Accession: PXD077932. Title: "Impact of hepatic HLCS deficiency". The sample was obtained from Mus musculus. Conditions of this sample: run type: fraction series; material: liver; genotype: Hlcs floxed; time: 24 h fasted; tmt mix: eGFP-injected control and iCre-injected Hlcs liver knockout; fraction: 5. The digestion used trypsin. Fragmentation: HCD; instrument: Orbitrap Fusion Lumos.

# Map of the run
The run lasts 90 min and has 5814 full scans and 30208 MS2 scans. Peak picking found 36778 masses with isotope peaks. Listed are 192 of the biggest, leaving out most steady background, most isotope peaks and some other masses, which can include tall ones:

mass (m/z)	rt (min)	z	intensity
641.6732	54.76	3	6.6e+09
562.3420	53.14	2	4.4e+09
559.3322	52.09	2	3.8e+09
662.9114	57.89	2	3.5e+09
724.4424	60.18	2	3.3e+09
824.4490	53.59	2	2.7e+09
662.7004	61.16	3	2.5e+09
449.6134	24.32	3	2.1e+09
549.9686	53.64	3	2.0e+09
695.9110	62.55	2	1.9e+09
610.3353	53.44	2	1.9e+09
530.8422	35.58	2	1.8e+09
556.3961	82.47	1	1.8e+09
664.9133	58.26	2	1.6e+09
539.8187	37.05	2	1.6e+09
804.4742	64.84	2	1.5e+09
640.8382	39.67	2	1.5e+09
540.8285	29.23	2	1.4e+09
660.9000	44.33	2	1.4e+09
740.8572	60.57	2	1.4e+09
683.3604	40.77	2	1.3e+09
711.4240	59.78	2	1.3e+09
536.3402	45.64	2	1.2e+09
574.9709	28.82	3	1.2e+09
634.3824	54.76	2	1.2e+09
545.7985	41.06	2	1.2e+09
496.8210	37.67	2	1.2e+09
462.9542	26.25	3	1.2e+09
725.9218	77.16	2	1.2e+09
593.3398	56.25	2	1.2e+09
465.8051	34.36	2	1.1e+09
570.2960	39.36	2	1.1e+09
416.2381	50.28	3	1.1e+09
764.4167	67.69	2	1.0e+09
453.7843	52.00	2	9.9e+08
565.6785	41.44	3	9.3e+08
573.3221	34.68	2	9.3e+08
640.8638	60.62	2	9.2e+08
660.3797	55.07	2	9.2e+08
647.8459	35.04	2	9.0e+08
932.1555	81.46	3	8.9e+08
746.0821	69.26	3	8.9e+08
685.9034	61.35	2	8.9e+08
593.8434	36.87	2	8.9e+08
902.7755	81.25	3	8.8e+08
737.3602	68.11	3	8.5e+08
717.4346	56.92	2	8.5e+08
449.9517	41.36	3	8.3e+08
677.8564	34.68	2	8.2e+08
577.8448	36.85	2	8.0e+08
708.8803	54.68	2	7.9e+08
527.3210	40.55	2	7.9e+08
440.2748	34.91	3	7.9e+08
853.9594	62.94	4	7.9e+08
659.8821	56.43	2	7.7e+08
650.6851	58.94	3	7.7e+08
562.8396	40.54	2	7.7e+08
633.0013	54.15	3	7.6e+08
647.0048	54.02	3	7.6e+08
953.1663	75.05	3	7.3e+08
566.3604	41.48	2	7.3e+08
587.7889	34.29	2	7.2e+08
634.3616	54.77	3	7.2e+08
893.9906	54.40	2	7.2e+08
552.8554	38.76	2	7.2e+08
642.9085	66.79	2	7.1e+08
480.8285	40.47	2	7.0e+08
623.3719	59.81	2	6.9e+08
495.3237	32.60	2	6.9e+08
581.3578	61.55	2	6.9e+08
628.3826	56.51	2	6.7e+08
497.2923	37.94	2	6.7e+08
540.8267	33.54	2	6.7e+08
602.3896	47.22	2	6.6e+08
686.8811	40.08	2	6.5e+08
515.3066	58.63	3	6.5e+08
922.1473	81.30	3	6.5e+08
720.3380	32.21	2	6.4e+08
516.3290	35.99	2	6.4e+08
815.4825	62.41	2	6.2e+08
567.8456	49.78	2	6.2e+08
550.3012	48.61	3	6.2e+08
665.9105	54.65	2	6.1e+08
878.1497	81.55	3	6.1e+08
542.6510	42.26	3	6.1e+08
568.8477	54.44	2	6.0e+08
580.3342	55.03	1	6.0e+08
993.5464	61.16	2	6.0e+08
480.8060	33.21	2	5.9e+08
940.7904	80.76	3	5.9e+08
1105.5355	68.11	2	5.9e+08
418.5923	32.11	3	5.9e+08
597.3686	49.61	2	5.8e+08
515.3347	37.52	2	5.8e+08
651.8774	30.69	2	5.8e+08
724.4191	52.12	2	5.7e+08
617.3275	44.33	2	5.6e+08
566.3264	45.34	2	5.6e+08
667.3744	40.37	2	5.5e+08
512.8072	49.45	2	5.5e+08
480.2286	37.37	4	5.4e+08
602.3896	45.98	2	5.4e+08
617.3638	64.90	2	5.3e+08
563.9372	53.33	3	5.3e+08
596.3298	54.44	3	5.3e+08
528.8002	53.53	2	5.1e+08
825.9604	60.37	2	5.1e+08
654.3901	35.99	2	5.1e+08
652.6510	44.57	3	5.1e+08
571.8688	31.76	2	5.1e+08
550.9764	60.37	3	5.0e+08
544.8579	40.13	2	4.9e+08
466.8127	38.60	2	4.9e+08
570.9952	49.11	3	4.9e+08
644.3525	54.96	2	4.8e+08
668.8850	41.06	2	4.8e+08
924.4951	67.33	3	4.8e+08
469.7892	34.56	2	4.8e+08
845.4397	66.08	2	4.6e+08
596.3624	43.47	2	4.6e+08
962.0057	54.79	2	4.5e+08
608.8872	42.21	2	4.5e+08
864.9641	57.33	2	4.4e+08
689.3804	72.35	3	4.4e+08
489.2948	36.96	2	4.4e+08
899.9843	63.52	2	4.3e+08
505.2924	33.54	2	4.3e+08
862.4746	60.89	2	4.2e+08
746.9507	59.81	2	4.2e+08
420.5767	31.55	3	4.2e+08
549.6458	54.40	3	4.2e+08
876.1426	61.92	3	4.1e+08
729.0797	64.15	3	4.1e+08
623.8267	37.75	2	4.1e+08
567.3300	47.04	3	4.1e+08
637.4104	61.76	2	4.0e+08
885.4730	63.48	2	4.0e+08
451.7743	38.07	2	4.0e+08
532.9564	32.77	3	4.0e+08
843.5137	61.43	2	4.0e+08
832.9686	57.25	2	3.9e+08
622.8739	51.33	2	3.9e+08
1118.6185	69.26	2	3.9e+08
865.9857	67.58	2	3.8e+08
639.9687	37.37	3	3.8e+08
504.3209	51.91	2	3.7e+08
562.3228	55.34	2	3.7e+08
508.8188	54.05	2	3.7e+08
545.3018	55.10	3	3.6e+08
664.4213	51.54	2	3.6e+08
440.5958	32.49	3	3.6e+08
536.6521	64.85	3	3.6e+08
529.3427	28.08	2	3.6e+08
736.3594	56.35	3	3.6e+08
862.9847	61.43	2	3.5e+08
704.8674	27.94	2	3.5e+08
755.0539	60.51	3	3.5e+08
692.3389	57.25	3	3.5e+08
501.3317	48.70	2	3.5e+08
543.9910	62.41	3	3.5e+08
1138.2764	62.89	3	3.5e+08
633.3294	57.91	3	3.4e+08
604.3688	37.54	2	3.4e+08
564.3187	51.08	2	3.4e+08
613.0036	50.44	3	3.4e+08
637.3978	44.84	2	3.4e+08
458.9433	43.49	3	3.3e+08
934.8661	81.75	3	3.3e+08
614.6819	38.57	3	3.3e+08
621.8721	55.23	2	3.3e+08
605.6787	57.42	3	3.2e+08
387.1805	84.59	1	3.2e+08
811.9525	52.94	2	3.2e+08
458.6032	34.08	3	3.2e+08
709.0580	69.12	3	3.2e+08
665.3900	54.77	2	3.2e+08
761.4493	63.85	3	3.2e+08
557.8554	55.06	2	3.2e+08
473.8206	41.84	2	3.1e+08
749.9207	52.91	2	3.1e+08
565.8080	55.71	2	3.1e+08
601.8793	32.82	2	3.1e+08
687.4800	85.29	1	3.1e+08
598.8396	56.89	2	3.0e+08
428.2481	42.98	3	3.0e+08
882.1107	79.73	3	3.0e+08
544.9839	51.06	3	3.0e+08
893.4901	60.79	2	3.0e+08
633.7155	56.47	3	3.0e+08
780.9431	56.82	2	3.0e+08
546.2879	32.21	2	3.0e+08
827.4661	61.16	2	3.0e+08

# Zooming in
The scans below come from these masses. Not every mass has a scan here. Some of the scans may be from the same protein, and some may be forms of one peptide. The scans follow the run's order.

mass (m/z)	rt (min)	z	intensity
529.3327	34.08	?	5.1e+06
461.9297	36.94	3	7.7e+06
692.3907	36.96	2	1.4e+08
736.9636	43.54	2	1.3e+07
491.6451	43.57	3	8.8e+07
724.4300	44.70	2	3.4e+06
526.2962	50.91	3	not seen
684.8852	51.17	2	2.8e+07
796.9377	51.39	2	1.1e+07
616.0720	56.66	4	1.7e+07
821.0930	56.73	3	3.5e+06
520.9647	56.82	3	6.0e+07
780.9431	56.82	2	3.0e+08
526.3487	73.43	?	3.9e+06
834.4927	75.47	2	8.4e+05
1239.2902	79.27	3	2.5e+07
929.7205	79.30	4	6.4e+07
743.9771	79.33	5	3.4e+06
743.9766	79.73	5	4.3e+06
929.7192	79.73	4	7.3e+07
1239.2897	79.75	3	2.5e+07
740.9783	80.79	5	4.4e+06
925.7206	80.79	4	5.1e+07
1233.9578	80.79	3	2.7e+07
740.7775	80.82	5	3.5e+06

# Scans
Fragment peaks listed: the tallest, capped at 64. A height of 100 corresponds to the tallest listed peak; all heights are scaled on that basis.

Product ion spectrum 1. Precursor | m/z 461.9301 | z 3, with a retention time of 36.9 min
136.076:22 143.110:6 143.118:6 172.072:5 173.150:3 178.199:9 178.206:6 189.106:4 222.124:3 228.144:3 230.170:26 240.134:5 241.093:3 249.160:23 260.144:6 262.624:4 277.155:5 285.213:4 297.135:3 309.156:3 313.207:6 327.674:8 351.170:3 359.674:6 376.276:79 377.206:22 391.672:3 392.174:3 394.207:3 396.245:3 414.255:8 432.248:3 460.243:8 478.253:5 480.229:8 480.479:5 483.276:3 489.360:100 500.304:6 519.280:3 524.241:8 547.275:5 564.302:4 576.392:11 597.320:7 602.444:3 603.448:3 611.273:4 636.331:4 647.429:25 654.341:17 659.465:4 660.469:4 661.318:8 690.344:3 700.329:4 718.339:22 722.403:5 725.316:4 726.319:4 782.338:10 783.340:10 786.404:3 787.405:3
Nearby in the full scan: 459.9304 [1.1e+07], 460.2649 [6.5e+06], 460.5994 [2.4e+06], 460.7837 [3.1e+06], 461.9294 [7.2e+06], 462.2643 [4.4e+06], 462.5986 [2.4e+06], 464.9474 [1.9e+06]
Assignments: 376.276 (y1 +K(tmt)); 489.360 (y2 +L); 602.444 (y3 +I); 659.465 (y4 +G); 377.206 (b1 +(tmt)-M(ox)); 524.241 (b2 +M(ox)); 611.273 (b3 +S); 725.316 (b4 +N); 782.338 (b5 +G); 460.243 (b2-CH4SO); 547.275 (b3-CH4SO); 661.318 (b4-CH4SO); 718.339 (b5-CH4SO); 230.170 (intact tag); 783.340 (b5 13C)
Proposed peptide: (tmt)-M(ox)M(ox)SNGILK(tmt)
Confidence in the match: very high
Lower-ranked matches: none in contention
Protein: Adenosylhomocysteinase (Ahcy, P50247)

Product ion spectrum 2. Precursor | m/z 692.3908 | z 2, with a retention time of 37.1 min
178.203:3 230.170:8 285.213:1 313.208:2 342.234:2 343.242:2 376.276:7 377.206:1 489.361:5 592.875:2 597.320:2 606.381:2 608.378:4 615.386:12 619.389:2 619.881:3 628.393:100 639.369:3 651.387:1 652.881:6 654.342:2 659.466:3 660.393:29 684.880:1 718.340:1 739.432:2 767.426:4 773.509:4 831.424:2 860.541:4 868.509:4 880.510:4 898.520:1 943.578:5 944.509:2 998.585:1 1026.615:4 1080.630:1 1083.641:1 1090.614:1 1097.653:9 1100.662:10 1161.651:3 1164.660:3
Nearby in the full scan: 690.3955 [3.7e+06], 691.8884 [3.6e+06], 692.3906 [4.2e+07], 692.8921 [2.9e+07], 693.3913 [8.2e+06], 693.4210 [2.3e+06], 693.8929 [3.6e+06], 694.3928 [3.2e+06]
Same neutral mass as scan 1, at another charge and at about the same time. Recurring here: that scan's b1, y1, y2 and y4.
Assignments: 376.276 (y1 +K(tmt)); 489.361 (y2 +L); 659.466 (y4 +GI); 773.509 (y5 +N); 860.541 (y6 +S); 377.206 (b1 +(tmt)-M(ox)); 943.578 (y7-CH4SO); 718.340 (b5-CH4SO); 831.424 (b6-CH4SO); 944.509 (b7-CH4SO); 660.393 (parent-CH4SO^2+); 230.170 (intact tag)
Proposed peptide: (tmt)-M(ox)M(ox)SNGILK(tmt)
Confidence in the match: high
Lower-ranked matches: none in contention
Protein: Adenosylhomocysteinase (Ahcy, P50247)

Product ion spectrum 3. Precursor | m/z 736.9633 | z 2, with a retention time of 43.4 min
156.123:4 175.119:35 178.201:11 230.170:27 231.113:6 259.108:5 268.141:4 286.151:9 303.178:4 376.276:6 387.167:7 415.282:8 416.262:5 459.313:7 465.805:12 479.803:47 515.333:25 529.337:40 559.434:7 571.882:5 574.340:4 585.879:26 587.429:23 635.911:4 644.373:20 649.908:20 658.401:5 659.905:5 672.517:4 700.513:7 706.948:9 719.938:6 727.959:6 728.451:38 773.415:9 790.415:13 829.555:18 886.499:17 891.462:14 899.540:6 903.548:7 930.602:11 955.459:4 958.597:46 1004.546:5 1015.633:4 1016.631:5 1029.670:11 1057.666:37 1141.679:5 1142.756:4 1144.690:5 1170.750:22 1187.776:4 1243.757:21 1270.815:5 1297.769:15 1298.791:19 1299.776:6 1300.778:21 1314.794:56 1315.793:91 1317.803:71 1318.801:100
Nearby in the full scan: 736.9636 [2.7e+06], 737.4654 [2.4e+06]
Assignments: 175.119 (y1 +R); 303.178 (y2 +Q); 416.262 (y3 +I); 515.333 (y4 +V); 644.373 (y5 +E); 773.415 (y6 +E); 886.499 (y7 +I); 587.429 (b1 +(tmt)-K(tmt)); 700.513 (b2 +I); 829.555 (b3 +E); 958.597 (b4 +E); 479.803 (b4^2+); 1057.666 (b5 +V); 529.337 (b5^2+); 1170.750 (b6 +I); 585.879 (b6^2+); 649.908 (b7^2+ +Q); 286.151 (y2-NH3); 559.434 (a1); 672.517 (a2); 930.602 (a4); 1029.670 (a5); 1142.756 (a6); 727.959 (parent-H2O^2+); 728.451 (parent-NH3^2+); 230.170 (intact tag)
Proposed peptide: (tmt)-K(tmt)IEEVIQR
Confidence in the match: very high
Lower-ranked matches: none in contention
Protein: Aldehyde dehydrogenase X, mitochondrial (Aldh1b1, Q9CZS1)

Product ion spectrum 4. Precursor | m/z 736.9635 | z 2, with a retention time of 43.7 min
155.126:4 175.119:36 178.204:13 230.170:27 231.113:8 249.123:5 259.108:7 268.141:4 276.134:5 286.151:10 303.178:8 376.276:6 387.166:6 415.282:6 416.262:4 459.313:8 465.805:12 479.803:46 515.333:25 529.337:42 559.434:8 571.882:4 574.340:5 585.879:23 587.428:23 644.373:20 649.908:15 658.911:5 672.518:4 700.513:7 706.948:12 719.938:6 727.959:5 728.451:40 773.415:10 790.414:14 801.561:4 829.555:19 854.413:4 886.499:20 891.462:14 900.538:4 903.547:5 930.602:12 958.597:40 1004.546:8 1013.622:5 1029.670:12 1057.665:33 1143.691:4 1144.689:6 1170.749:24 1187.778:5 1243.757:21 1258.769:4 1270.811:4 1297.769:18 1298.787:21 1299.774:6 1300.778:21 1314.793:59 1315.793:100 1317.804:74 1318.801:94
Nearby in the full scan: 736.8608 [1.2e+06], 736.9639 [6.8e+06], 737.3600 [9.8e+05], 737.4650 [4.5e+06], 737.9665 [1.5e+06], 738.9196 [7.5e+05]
Same precursor as scan 3 and at about the same time. The peaks in common include that scan's b7^2+, y1, y2, y3, y4, y5, y6 and y7.
Assignments: 175.119 (y1 +R); 303.178 (y2 +Q); 416.262 (y3 +I); 515.333 (y4 +V); 644.373 (y5 +E); 773.415 (y6 +E); 886.499 (y7 +I); 587.428 (b1 +(tmt)-K(tmt)); 700.513 (b2 +I); 829.555 (b3 +E); 958.597 (b4 +E); 479.803 (b4^2+); 1057.665 (b5 +V); 529.337 (b5^2+); 1170.749 (b6 +I); 585.879 (b6^2+); 649.908 (b7^2+ +Q); 286.151 (y2-NH3); 559.434 (a1); 672.518 (a2); 801.561 (a3); 930.602 (a4); 1029.670 (a5); 727.959 (parent-H2O^2+); 728.451 (parent-NH3^2+); 230.170 (intact tag)
Proposed peptide: (tmt)-K(tmt)IEEVIQR
Confidence in the match: very high
Lower-ranked matches: none in contention
Protein: Aldehyde dehydrogenase X, mitochondrial (Aldh1b1, Q9CZS1)

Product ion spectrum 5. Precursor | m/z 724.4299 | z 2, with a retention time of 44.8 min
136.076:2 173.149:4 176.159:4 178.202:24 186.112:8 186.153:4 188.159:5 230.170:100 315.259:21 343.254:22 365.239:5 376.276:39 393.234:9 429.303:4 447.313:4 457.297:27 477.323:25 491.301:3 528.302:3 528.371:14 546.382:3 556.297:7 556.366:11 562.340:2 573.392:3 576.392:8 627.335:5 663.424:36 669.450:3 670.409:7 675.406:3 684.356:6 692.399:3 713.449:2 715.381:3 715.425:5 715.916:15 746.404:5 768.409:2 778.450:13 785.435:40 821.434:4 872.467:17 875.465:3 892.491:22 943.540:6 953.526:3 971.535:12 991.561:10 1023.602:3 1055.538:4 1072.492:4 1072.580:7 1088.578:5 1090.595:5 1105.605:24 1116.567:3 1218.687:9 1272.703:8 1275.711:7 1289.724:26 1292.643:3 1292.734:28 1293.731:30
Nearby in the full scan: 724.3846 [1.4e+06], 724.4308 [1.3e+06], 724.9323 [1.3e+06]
Assignments: 376.276 (y1 +K(tmt)); 477.323 (y2 +T); 576.392 (y3 +V); 663.424 (y4 +S); 778.450 (y5 +D); 892.491 (y6 +N); 991.561 (y7 +V); 1105.605 (y8 +N); 343.254 (b1 +(tmt)-I); 457.297 (b2 +N); 556.366 (b3 +V); 670.409 (b4 +N); 785.435 (b5 +D); 872.467 (b6 +S); 971.535 (b7 +V); 1072.580 (b8 +T); 875.465 (y6-NH3); 1088.578 (y8-NH3); 768.409 (b5-NH3); 953.526 (b7-H2O); 315.259 (a1); 429.303 (a2); 528.371 (a3); 943.540 (a7); 715.425 (parent-H2O^2+); 715.916 (parent-NH3^2+); 230.170 (intact tag)
Proposed peptide: (tmt)-INVNDSVTK(tmt)
Confidence in the match: very high
Lower-ranked matches: none in contention
Protein: Adenosylhomocysteinase (Ahcy, P50247)

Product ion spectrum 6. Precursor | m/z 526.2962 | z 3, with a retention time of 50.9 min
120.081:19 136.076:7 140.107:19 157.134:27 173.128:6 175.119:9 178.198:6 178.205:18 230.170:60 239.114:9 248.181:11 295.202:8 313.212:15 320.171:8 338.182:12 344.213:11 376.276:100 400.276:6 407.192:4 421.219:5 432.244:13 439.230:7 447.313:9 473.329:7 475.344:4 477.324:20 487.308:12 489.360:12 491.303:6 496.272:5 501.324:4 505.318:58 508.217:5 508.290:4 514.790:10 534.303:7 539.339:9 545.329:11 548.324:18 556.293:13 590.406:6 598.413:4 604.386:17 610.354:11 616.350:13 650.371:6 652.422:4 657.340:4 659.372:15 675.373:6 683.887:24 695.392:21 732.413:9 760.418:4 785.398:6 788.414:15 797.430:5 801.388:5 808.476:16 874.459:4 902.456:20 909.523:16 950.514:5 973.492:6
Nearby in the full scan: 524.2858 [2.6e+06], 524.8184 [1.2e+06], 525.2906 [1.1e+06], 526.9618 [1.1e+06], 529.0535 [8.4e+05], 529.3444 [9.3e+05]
Assignments: 376.276 (y1 +K(tmt)); 505.318 (y2 +E); 604.386 (y3 +V); 432.244 (b1 +(tmt)-W(ox)); 545.329 (b2 +L); 659.372 (b3 +N); 788.414 (b4 +E); 902.456 (b5 +N); 973.492 (b6 +A); 487.308 (y2-H2O); 760.418 (a4); 874.459 (a5); 230.170 (intact tag)
Proposed peptide: (tmt)-W(ox)LNENAVEK(tmt)
Confidence in the match: high
Lower-ranked matches: none in contention
Protein: Adenosylhomocysteinase (Ahcy, P50247)

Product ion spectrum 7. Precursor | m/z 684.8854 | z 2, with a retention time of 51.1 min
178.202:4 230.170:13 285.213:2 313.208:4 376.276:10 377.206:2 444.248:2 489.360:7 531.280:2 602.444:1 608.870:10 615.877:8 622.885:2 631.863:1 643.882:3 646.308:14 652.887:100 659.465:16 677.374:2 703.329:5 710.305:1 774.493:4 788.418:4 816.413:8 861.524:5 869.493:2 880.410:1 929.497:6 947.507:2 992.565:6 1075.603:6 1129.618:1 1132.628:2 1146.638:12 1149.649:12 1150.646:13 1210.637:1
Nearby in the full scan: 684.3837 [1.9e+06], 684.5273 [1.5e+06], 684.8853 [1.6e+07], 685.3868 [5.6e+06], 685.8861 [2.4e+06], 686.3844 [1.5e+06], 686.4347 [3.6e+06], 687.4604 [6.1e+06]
Against scan 2, the neutral mass is about 15.01 Da lighter. The peaks in common include scan 2's b1, y1, y2 and y4.
Assignments: 376.276 (y1 +K(tmt)); 489.360 (y2 +L); 602.444 (y3 +I); 659.465 (y4 +G); 774.493 (y5 +N(deam)); 861.524 (y6 +S); 992.565 (y7 +M); 377.206 (b1 +(tmt)-M(ox)); 710.305 (b4 +MSN(deam)); 880.410 (b6 +GI); 444.248 (b2-CH4SO); 531.280 (b3-CH4SO); 646.308 (b4-CH4SO); 703.329 (b5-CH4SO); 816.413 (b6-CH4SO); 929.497 (b7-CH4SO); 652.887 (parent-CH4SO^2+); 230.170 (intact tag)
Proposed peptide: (tmt)-M(ox)MSN(deam)GILK(tmt)
Confidence in the match: very high
Lower-ranked matches: none in contention
Protein: Adenosylhomocysteinase (Ahcy, P50247)

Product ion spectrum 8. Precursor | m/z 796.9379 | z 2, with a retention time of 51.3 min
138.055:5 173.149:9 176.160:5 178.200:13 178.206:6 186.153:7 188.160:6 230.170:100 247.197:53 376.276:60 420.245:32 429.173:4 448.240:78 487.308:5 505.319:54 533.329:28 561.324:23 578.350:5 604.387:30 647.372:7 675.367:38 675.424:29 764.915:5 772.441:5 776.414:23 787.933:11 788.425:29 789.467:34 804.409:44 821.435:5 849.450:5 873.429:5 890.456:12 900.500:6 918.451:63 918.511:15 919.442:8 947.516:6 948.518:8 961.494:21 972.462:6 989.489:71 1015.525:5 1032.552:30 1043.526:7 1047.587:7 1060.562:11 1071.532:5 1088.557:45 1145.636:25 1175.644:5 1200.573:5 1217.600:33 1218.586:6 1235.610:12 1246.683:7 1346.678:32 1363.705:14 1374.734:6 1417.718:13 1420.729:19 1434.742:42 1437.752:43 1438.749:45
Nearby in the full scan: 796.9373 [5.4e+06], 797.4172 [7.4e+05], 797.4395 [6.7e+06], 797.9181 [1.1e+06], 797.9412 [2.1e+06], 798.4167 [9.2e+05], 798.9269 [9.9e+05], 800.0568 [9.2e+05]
Relative to scan 6, this peptide measures about 15.99 Da heavier. Recurring here: that scan's y1, y2 and y3. Shifted by that mass: that scan's b1 to 448.240, b2 to 561.324, b3 to 675.367, b4 to 804.409, b5 to 918.451.
Assignments: 376.276 (y1 +K(tmt)); 505.319 (y2 +E); 604.387 (y3 +V); 675.424 (y4 +A); 789.467 (y5 +N); 918.511 (y6 +E); 1032.552 (y7 +N); 1145.636 (y8 +L); 448.240 (b1 +(tmt)-W(diox)); 561.324 (b2 +L); 675.367 (b3 +N); 804.409 (b4 +E); 918.451 (b5 +N); 989.489 (b6 +A); 1088.557 (b7 +V); 1217.600 (b8 +E); 487.308 (y2-H2O); 772.441 (y5-NH3); 900.500 (y6-H2O); 1015.525 (y7-NH3); 972.462 (b6-NH3); 1071.532 (b7-NH3); 1200.573 (b8-NH3); 420.245 (a1); 533.329 (a2); 647.372 (a3); 776.414 (a4); 890.456 (a5); 961.494 (a6); 1060.562 (a7); 787.933 (parent-H2O^2+); 788.425 (parent-NH3^2+); 429.173 (internal NENA); 230.170 (intact tag)
Proposed peptide: (tmt)-W(diox)LNENAVEK(tmt)
Confidence in the match: high
Lower-ranked matches: none in contention
Protein: Adenosylhomocysteinase (Ahcy, P50247)

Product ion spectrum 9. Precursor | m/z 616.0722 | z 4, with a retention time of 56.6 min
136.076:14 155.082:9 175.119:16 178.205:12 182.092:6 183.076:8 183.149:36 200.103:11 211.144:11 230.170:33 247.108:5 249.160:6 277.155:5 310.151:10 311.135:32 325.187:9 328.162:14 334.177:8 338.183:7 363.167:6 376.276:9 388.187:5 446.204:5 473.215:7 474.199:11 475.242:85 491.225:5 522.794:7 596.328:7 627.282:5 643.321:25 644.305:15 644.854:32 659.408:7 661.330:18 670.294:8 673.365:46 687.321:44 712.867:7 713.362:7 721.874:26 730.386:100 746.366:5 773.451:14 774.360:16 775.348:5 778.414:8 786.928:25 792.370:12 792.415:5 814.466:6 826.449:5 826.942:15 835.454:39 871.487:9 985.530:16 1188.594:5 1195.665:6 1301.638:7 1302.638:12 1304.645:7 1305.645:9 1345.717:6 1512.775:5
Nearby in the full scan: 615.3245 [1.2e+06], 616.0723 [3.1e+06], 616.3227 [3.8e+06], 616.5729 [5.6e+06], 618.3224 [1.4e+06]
Assignments: 175.119 (y1 +R); 338.183 (y2 +Y); 475.242 (y3 +H); 687.321 (y5 +PD); 522.794 (y6^2+ +K(tmt)); 596.328 (y7^2+ +F); 644.854 (y8^2+ +P); 1345.717 (y9 +G); 673.365 (y9^2+); 730.386 (y10^2+ +N); 786.928 (y11^2+ +I); 835.454 (y12^2+ +P); 778.414 (y18^3+); 200.103 (b2 +QA); 328.162 (b3 +Q); 491.225 (b4 +Y); 661.330 (b6 +LG); 792.370 (b7 +M); 670.294 (y5-NH3); 721.874 (y10-NH3^2+); 826.449 (y12-H2O^2+); 826.942 (y12-NH3^2+); 182.092 (b2-H2O); 183.076 (b2-NH3); 310.151 (b3-H2O); 311.135 (b3-NH3); 473.215 (b4-H2O); 474.199 (b4-NH3); 643.321 (b6-H2O); 644.305 (b6-NH3); 774.360 (b7-H2O); 775.348 (b7-NH3); 155.082 (internal GP); 183.149 (internal PI-CO); 211.144 (internal PI); 249.160 (internal YL-CO); 277.155 (internal YL); 325.187 (internal PIN); 334.177 (internal YLG); 363.167 (internal AQY); 659.408 (internal GPFK(tmt)); 814.466 (internal PFK(tmt)PD); 136.076 (immonium Y); 230.170 (intact tag)
Proposed peptide: QAQYLGMPINGPFK(tmt)PDHYR
Confidence in the match: very high
Lower-ranked matches: none in contention
Protein: Adenosylhomocysteinase (Ahcy, P50247)

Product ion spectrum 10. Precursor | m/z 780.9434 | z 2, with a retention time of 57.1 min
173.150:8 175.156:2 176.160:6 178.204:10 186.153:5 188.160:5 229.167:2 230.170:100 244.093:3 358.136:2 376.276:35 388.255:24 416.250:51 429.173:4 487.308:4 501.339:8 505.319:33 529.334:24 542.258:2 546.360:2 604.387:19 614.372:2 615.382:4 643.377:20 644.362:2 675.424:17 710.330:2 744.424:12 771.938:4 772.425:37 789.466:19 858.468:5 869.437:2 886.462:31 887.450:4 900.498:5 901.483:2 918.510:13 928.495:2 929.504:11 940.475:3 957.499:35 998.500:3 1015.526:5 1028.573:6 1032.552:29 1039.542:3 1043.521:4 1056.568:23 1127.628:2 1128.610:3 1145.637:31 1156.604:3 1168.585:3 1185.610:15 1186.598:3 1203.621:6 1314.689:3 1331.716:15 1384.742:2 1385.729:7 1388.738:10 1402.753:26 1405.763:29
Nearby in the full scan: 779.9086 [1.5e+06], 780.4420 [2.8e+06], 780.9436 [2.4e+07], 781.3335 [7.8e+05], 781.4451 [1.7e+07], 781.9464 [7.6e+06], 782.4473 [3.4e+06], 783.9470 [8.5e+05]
Compared with scan 6, this peptide measures about 15.99 Da lighter. The peaks in common include scan 6's y1, y2 and y3. Shifted by that mass: scan 6's b1 to 416.250, b2 to 529.334, b3 to 643.377, b4 to 772.425, b5 to 886.462.
Assignments: 376.276 (y1 +K(tmt)); 505.319 (y2 +E); 604.387 (y3 +V); 675.424 (y4 +A); 789.466 (y5 +N); 918.510 (y6 +E); 1032.552 (y7 +N); 1145.637 (y8 +L); 416.250 (b1 +(tmt)-W); 529.334 (b2 +L); 643.377 (b3 +N); 772.425 (b4 +E); 886.462 (b5 +N); 957.499 (b6 +A); 1056.568 (b7 +V); 1185.610 (b8 +E); 487.308 (y2-H2O); 900.498 (y6-H2O); 901.483 (y6-NH3); 1015.526 (y7-NH3); 1127.628 (y8-H2O); 1128.610 (y8-NH3); 869.437 (b5-NH3); 940.475 (b6-NH3); 1039.542 (b7-NH3); 1168.585 (b8-NH3); 388.255 (a1); 501.339 (a2); 615.382 (a3); 744.424 (a4); 858.468 (a5); 929.504 (a6); 1028.573 (a7); 771.938 (parent-H2O^2+); 244.093 (internal NE); 358.136 (internal NEN); 429.173 (internal NENA); 230.170 (intact tag)
Proposed peptide: (tmt)-WLNENAVEK(tmt)
Confidence in the match: very high
Lower-ranked matches: none in contention
Protein: Adenosylhomocysteinase (Ahcy, P50247)

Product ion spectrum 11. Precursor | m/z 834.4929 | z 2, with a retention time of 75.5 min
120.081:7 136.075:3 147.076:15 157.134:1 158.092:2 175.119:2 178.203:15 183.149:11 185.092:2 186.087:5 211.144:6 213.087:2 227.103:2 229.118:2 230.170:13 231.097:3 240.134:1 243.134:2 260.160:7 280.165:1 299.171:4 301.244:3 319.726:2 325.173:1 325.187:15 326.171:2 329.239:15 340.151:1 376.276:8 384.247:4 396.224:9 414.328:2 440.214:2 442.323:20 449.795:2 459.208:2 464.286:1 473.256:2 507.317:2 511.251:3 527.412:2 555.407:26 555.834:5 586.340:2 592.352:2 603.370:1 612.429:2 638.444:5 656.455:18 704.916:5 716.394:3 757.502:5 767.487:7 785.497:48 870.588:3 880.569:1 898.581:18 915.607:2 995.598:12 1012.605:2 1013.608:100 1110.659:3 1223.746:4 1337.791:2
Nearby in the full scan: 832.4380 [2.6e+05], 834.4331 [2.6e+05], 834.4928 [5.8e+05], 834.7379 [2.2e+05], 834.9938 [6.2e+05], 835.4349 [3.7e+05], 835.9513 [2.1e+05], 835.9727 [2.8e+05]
Assignments: 147.076 (y1 +Q); 260.160 (y2 +L); 329.239 (b1 +(tmt)-V); 442.323 (b2 +I); 555.407 (b3 +I); 656.455 (b4 +T); 785.497 (b5 +E); 898.581 (b6 +I); 1013.608 (b7 +D); 1110.659 (b8 +P); 1223.746 (b9 +I); 1337.791 (b10 +N); 243.134 (y2-NH3); 638.444 (b4-H2O); 767.487 (b5-H2O); 880.569 (b6-H2O); 995.598 (b7-H2O); 301.244 (a1); 414.328 (a2); 527.412 (a3); 757.502 (a5); 870.588 (a6); 158.092 (internal NA-CO); 183.149 (internal PI-CO); 185.092 (internal DP-CO); 186.087 (internal NA); 211.144 (internal PI); 213.087 (internal DP); 229.118 (internal ID); 231.097 (internal TE); 299.171 (internal INA); 325.187 (internal PIN); 326.171 (internal IDP); 396.224 (internal PINA); 440.214 (internal DPIN); 459.208 (internal TEID); 230.170 (intact tag)
Proposed peptide: (tmt)-VIITEIDPINALQ
Confidence in the match: very high
Lower-ranked matches: none in contention
Protein: Adenosylhomocysteinase (Ahcy, P50247)

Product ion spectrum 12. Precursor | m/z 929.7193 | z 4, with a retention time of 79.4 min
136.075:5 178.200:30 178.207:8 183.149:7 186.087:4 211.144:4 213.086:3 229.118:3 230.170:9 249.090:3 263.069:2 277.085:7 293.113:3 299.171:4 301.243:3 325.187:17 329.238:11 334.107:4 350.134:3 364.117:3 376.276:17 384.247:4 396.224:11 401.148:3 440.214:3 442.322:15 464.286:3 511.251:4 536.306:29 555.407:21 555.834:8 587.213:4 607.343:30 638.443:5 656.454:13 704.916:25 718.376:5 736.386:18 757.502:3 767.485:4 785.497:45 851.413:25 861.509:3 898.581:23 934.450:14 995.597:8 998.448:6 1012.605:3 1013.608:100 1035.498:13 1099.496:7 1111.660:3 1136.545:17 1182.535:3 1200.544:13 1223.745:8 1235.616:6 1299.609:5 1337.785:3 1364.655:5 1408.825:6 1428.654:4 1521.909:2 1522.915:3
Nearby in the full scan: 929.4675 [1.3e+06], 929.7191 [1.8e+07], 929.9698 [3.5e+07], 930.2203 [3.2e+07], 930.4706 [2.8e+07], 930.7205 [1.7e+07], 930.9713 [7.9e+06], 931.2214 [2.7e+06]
Against scan 11, the neutral mass is about 2047.88 Da heavier. Recurring here: scan 11's b2, b3, b4, b5, b6, b7, b9 and b10.
Assignments: 376.276 (y1 +K(tmt)); 536.306 (y2 +C(cam)); 607.343 (y3 +A); 736.386 (y4 +E); 851.413 (y5 +D); 998.448 (y6 +M(ox)); 1099.496 (y7 +T); 1200.544 (y8 +T); 1299.609 (y9 +V); 1428.654 (y10 +E); 329.238 (b1 +(tmt)-V); 442.322 (b2 +I); 555.407 (b3 +I); 656.454 (b4 +T); 785.497 (b5 +E); 898.581 (b6 +I); 1013.608 (b7 +D); 1223.745 (b9 +PI); 1337.785 (b10 +N); 1408.825 (b11 +A); 1521.909 (b12 +L); 718.376 (y4-H2O); 934.450 (y6-CH4SO); 1035.498 (y7-CH4SO); 1136.545 (y8-CH4SO); 1182.535 (y8-H2O); 1235.616 (y9-CH4SO); 1364.655 (y10-CH4SO); 638.443 (b4-H2O); 767.485 (b5-H2O); 995.597 (b7-H2O); 301.243 (a1); 757.502 (a5); 183.149 (internal PI-CO); 186.087 (internal NA); 211.144 (internal PI); 213.086 (internal DP); 229.118 (internal ID); 249.090 (internal TM(ox)); 263.069 (internal M(ox)D); 277.085 (internal M(ox)E); 293.113 (internal YE); 299.171 (internal INA); 325.187 (internal PIN); 334.107 (internal M(ox)EG); 350.134 (internal EGY); 364.117 (internal TM(ox)D); 396.224 (internal PINA); 440.214 (internal DPIN); 136.075 (immonium Y); 230.170 (intact tag); 1522.915 (b12 13C)
Proposed peptide: (tmt)-VIITEIDPINALQAAM(ox)EGYEVTTM(ox)DEAC(cam)K(tmt)
Confidence in the match: very high
Lower-ranked matches: none in contention
Protein: Adenosylhomocysteinase (Ahcy, P50247)

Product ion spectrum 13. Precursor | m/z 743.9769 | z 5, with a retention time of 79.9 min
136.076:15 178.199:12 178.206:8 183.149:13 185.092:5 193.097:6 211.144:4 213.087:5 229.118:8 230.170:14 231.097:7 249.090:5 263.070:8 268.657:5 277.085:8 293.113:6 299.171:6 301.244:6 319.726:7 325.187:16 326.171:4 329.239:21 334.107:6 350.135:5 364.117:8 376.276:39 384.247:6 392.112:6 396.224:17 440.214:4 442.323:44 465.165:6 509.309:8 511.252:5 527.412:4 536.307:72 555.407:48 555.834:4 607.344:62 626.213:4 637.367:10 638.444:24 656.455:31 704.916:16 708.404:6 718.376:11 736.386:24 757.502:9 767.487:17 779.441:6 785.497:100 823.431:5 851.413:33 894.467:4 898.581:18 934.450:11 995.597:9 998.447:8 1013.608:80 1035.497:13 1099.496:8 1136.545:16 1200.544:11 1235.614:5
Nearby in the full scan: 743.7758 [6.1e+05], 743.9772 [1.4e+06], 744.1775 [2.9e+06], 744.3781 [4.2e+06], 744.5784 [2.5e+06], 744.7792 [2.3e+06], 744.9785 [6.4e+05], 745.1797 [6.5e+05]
The same neutral mass as scan 12, in a different charge state and at about the same time. Recurring here: scan 12's y1, y2, y3, y4, y5, y6, y7 and y8.
Assignments: 376.276 (y1 +K(tmt)); 536.307 (y2 +C(cam)); 268.657 (y2^2+); 607.344 (y3 +A); 736.386 (y4 +E); 851.413 (y5 +D); 998.447 (y6 +M(ox)); 1099.496 (y7 +T); 1200.544 (y8 +T); 329.239 (b1 +(tmt)-V); 442.323 (b2 +I); 555.407 (b3 +I); 656.455 (b4 +T); 785.497 (b5 +E); 898.581 (b6 +I); 1013.608 (b7 +D); 718.376 (y4-H2O); 934.450 (y6-CH4SO); 1035.497 (y7-CH4SO); 1136.545 (y8-CH4SO); 1235.614 (y9-CH4SO); 638.444 (b4-H2O); 767.487 (b5-H2O); 995.597 (b7-H2O); 301.244 (a1); 527.412 (a3); 757.502 (a5); 183.149 (internal PI-CO); 185.092 (internal DP-CO); 211.144 (internal PI); 213.087 (internal DP); 229.118 (internal ID); 231.097 (internal TE); 249.090 (internal TM(ox)); 263.070 (internal M(ox)D); 277.085 (internal M(ox)E); 293.113 (internal YE); 299.171 (internal INA); 325.187 (internal PIN); 326.171 (internal IDP); 334.107 (internal M(ox)EG); 350.135 (internal EGY); 364.117 (internal TM(ox)D); 392.112 (internal M(ox)DE); 396.224 (internal PINA); 440.214 (internal DPIN); 465.165 (internal TTM(ox)D); 509.309 (internal PINAL); 637.367 (internal PINALQ); 136.076 (immonium Y); 230.170 (intact tag)
Proposed peptide: (tmt)-VIITEIDPINALQAAM(ox)EGYEVTTM(ox)DEAC(cam)K(tmt)
Confidence in the match: very high
Lower-ranked matches: none in contention
Protein: Adenosylhomocysteinase (Ahcy, P50247)

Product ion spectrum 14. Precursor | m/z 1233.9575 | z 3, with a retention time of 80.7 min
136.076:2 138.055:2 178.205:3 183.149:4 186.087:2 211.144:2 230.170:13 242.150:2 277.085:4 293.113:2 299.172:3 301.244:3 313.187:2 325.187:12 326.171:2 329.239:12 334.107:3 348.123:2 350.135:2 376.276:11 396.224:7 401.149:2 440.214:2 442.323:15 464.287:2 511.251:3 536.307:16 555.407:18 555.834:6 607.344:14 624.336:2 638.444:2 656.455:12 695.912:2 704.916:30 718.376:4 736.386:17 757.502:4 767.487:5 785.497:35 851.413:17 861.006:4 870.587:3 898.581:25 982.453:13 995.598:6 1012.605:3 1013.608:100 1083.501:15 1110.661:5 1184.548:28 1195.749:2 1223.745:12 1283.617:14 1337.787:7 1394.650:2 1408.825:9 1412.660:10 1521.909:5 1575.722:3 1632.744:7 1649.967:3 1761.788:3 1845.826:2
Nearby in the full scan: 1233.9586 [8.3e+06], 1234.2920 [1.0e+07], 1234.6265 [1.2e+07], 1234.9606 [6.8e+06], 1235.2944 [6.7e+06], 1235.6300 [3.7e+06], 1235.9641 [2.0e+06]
Relative to scan 12, this peptide measures about 16.00 Da lighter. Recurring here: scan 12's b10, b11, b12, y1, y2, y3, y4 and y5. Shifted by that mass: that scan's y6 to 982.453, y7 to 1083.501, y8 to 1184.548, y9 to 1283.617, y10 to 1412.660.
Assignments: 376.276 (y1 +K(tmt)); 536.307 (y2 +C(cam)); 607.344 (y3 +A); 736.386 (y4 +E); 851.413 (y5 +D); 982.453 (y6 +M); 1083.501 (y7 +T); 1184.548 (y8 +T); 1283.617 (y9 +V); 1412.660 (y10 +E); 1575.722 (y11 +Y); 1632.744 (y12 +G); 1761.788 (y13 +E); 329.239 (b1 +(tmt)-V); 442.323 (b2 +I); 555.407 (b3 +I); 656.455 (b4 +T); 785.497 (b5 +E); 898.581 (b6 +I); 1013.608 (b7 +D); 1110.661 (b8 +P); 1223.745 (b9 +I); 1337.787 (b10 +N); 1408.825 (b11 +A); 1521.909 (b12 +L); 1649.967 (b13 +Q); 718.376 (y4-H2O); 1394.650 (y10-H2O); 638.444 (b4-H2O); 767.487 (b5-H2O); 995.598 (b7-H2O); 301.244 (a1); 757.502 (a5); 870.587 (a6); 1195.749 (a9); 183.149 (internal PI-CO); 186.087 (internal NA); 211.144 (internal PI); 242.150 (internal LQ); 277.085 (internal M(ox)E); 293.113 (internal YE); 299.172 (internal INA); 313.187 (internal ALQ); 325.187 (internal PIN); 326.171 (internal IDP); 334.107 (internal M(ox)EG); 348.123 (internal AM(ox)E); 350.135 (internal EGY); 396.224 (internal PINA); 440.214 (internal DPIN); 136.076 (immonium Y); 230.170 (intact tag)
Proposed peptide: (tmt)-VIITEIDPINALQAAM(ox)EGYEVTTMDEAC(cam)K(tmt)
Confidence in the match: very high
Lower-ranked matches: none in contention
Protein: Adenosylhomocysteinase (Ahcy, P50247)

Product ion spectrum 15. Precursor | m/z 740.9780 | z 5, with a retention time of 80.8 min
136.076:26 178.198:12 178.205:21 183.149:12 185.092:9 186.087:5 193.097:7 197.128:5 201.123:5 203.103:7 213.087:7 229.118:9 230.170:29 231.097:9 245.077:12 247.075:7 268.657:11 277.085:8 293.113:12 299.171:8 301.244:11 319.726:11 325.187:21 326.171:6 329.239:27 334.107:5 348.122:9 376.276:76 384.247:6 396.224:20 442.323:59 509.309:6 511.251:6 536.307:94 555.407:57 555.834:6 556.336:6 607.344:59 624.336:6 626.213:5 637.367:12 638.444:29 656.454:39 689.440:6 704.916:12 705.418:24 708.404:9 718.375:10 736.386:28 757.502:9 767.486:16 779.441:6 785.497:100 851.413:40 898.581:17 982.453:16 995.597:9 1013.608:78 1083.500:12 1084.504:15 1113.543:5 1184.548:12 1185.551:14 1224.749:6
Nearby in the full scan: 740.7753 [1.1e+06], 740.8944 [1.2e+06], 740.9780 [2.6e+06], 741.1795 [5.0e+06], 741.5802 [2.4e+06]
Assignments: 376.276 (y1 +K(tmt)); 536.307 (y2 +C(cam)); 268.657 (y2^2+); 607.344 (y3 +A); 736.386 (y4 +E); 851.413 (y5 +D); 982.453 (y6 +M); 1083.500 (y7 +T); 1184.548 (y8 +T); 329.239 (b1 +(tmt)-V); 442.323 (b2 +I); 555.407 (b3 +I); 656.454 (b4 +T); 785.497 (b5 +E); 898.581 (b6 +I); 1013.608 (b7 +D); 718.375 (y4-H2O); 638.444 (b4-H2O); 767.486 (b5-H2O); 995.597 (b7-H2O); 301.244 (a1); 757.502 (a5); 185.092 (internal DP-CO); 186.087 (internal NA); 201.123 (internal VT); 203.103 (internal TT); 213.087 (internal DP); 229.118 (internal ID); 231.097 (internal TE); 245.077 (internal DE); 247.075 (internal MD); 277.085 (internal M(ox)E); 293.113 (internal YE); 299.171 (internal INA); 325.187 (internal PIN); 326.171 (internal IDP); 334.107 (internal M(ox)EG); 348.122 (internal AM(ox)E); 396.224 (internal PINA); 509.309 (internal PINAL); 637.367 (internal PINALQ); 136.076 (immonium Y); 230.170 (intact tag); 1084.504 (y7 13C); 1185.551 (y8 13C)
Proposed peptide: (tmt)-VIITEIDPINALQAAM(ox)EGYEVTTMDEAC(cam)K(tmt) selected as M+1
Confidence in the match: very high
Lower-ranked matches: none in contention
Protein: Adenosylhomocysteinase (Ahcy, P50247)

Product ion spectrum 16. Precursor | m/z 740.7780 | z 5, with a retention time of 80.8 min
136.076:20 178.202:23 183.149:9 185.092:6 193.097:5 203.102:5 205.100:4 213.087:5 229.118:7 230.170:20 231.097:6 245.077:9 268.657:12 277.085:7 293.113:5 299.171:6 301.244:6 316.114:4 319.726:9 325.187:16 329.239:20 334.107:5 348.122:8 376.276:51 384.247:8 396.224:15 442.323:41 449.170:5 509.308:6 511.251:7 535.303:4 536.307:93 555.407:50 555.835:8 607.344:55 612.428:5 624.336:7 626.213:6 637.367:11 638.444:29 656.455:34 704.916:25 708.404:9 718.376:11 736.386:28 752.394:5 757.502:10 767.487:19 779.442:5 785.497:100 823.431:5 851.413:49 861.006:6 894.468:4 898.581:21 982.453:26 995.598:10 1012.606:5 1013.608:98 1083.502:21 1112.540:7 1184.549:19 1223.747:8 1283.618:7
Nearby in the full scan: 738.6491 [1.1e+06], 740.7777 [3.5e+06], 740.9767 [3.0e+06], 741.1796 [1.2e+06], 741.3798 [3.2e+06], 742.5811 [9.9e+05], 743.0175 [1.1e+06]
The same neutral mass as scan 14, in a different charge state and at about the same time. The peaks in common include scan 14's y2, y3, y4, y5, y6, y7, y8 and y9.
Assignments: 376.276 (y1 +K(tmt)); 536.307 (y2 +C(cam)); 268.657 (y2^2+); 607.344 (y3 +A); 736.386 (y4 +E); 851.413 (y5 +D); 982.453 (y6 +M); 1083.502 (y7 +T); 1184.549 (y8 +T); 1283.618 (y9 +V); 329.239 (b1 +(tmt)-V); 442.323 (b2 +I); 555.407 (b3 +I); 656.455 (b4 +T); 785.497 (b5 +E); 898.581 (b6 +I); 1013.608 (b7 +D); 1223.747 (b9 +PI); 718.376 (y4-H2O); 638.444 (b4-H2O); 767.487 (b5-H2O); 995.598 (b7-H2O); 301.244 (a1); 757.502 (a5); 185.092 (internal DP-CO); 203.102 (internal TT); 213.087 (internal DP); 229.118 (internal ID); 231.097 (internal TE); 245.077 (internal DE); 277.085 (internal M(ox)E); 293.113 (internal YE); 299.171 (internal INA); 316.114 (internal DEA); 325.187 (internal PIN); 334.107 (internal M(ox)EG); 348.122 (internal AM(ox)E); 396.224 (internal PINA); 449.170 (internal TTMD); 509.308 (internal PINAL); 637.367 (internal PINALQ); 136.076 (immonium Y); 230.170 (intact tag)
Proposed peptide: (tmt)-VIITEIDPINALQAAM(ox)EGYEVTTMDEAC(cam)K(tmt)
Confidence in the match: very high
Lower-ranked matches: none in contention
Protein: Adenosylhomocysteinase (Ahcy, P50247)

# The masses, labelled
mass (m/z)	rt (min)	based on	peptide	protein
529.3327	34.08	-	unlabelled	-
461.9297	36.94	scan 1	(tmt)-M(ox)M(ox)SNGILK(tmt)	Ahcy
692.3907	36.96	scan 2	(tmt)-M(ox)M(ox)SNGILK(tmt)	Ahcy
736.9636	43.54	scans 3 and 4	(tmt)-K(tmt)IEEVIQR	Aldh1b1
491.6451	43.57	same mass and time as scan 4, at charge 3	(tmt)-K(tmt)IEEVIQR	Aldh1b1
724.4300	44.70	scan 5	(tmt)-INVNDSVTK(tmt)	Ahcy
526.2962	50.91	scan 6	(tmt)-W(ox)LNENAVEK(tmt)	Ahcy
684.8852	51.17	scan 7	(tmt)-M(ox)MSN(deam)GILK(tmt)	Ahcy
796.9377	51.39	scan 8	(tmt)-W(diox)LNENAVEK(tmt)	Ahcy
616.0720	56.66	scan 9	QAQYLGMPINGPFK(tmt)PDHYR	Ahcy
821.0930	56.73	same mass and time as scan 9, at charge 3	QAQYLGMPINGPFK(tmt)PDHYR	Ahcy
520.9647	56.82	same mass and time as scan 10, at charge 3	(tmt)-WLNENAVEK(tmt)	Ahcy
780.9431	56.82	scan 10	(tmt)-WLNENAVEK(tmt)	Ahcy
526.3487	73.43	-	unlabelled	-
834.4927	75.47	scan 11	(tmt)-VIITEIDPINALQ	Ahcy
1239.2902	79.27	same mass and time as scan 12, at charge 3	(tmt)-VIITEIDPINALQAAM(ox)EGYEVTTM(ox)DEAC(cam)K(tmt)	Ahcy
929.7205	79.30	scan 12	(tmt)-VIITEIDPINALQAAM(ox)EGYEVTTM(ox)DEAC(cam)K(tmt)	Ahcy
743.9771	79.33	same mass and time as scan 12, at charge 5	(tmt)-VIITEIDPINALQAAM(ox)EGYEVTTM(ox)DEAC(cam)K(tmt)	Ahcy
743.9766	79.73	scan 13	(tmt)-VIITEIDPINALQAAM(ox)EGYEVTTM(ox)DEAC(cam)K(tmt)	Ahcy
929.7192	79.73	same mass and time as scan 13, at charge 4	(tmt)-VIITEIDPINALQAAM(ox)EGYEVTTM(ox)DEAC(cam)K(tmt)	Ahcy
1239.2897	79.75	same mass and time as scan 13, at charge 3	(tmt)-VIITEIDPINALQAAM(ox)EGYEVTTM(ox)DEAC(cam)K(tmt)	Ahcy
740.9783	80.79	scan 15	(tmt)-VIITEIDPINALQAAM(ox)EGYEVTTMDEAC(cam)K(tmt) selected as M+1	Ahcy
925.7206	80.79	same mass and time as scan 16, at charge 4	(tmt)-VIITEIDPINALQAAM(ox)EGYEVTTMDEAC(cam)K(tmt)	Ahcy
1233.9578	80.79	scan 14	(tmt)-VIITEIDPINALQAAM(ox)EGYEVTTMDEAC(cam)K(tmt)	Ahcy
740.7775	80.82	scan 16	(tmt)-VIITEIDPINALQAAM(ox)EGYEVTTMDEAC(cam)K(tmt)	Ahcy

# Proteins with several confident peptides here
- Scans 1, 2, 5, 6, 7, 8, 9, 10, 11, 12, 13, 14, 15 and 16: 6 peptides of Adenosylhomocysteinase (Ahcy, P50247). These scans cover residues 167-174, 178-186, 239-267, 310-318 and 413-431 of its 432 residues.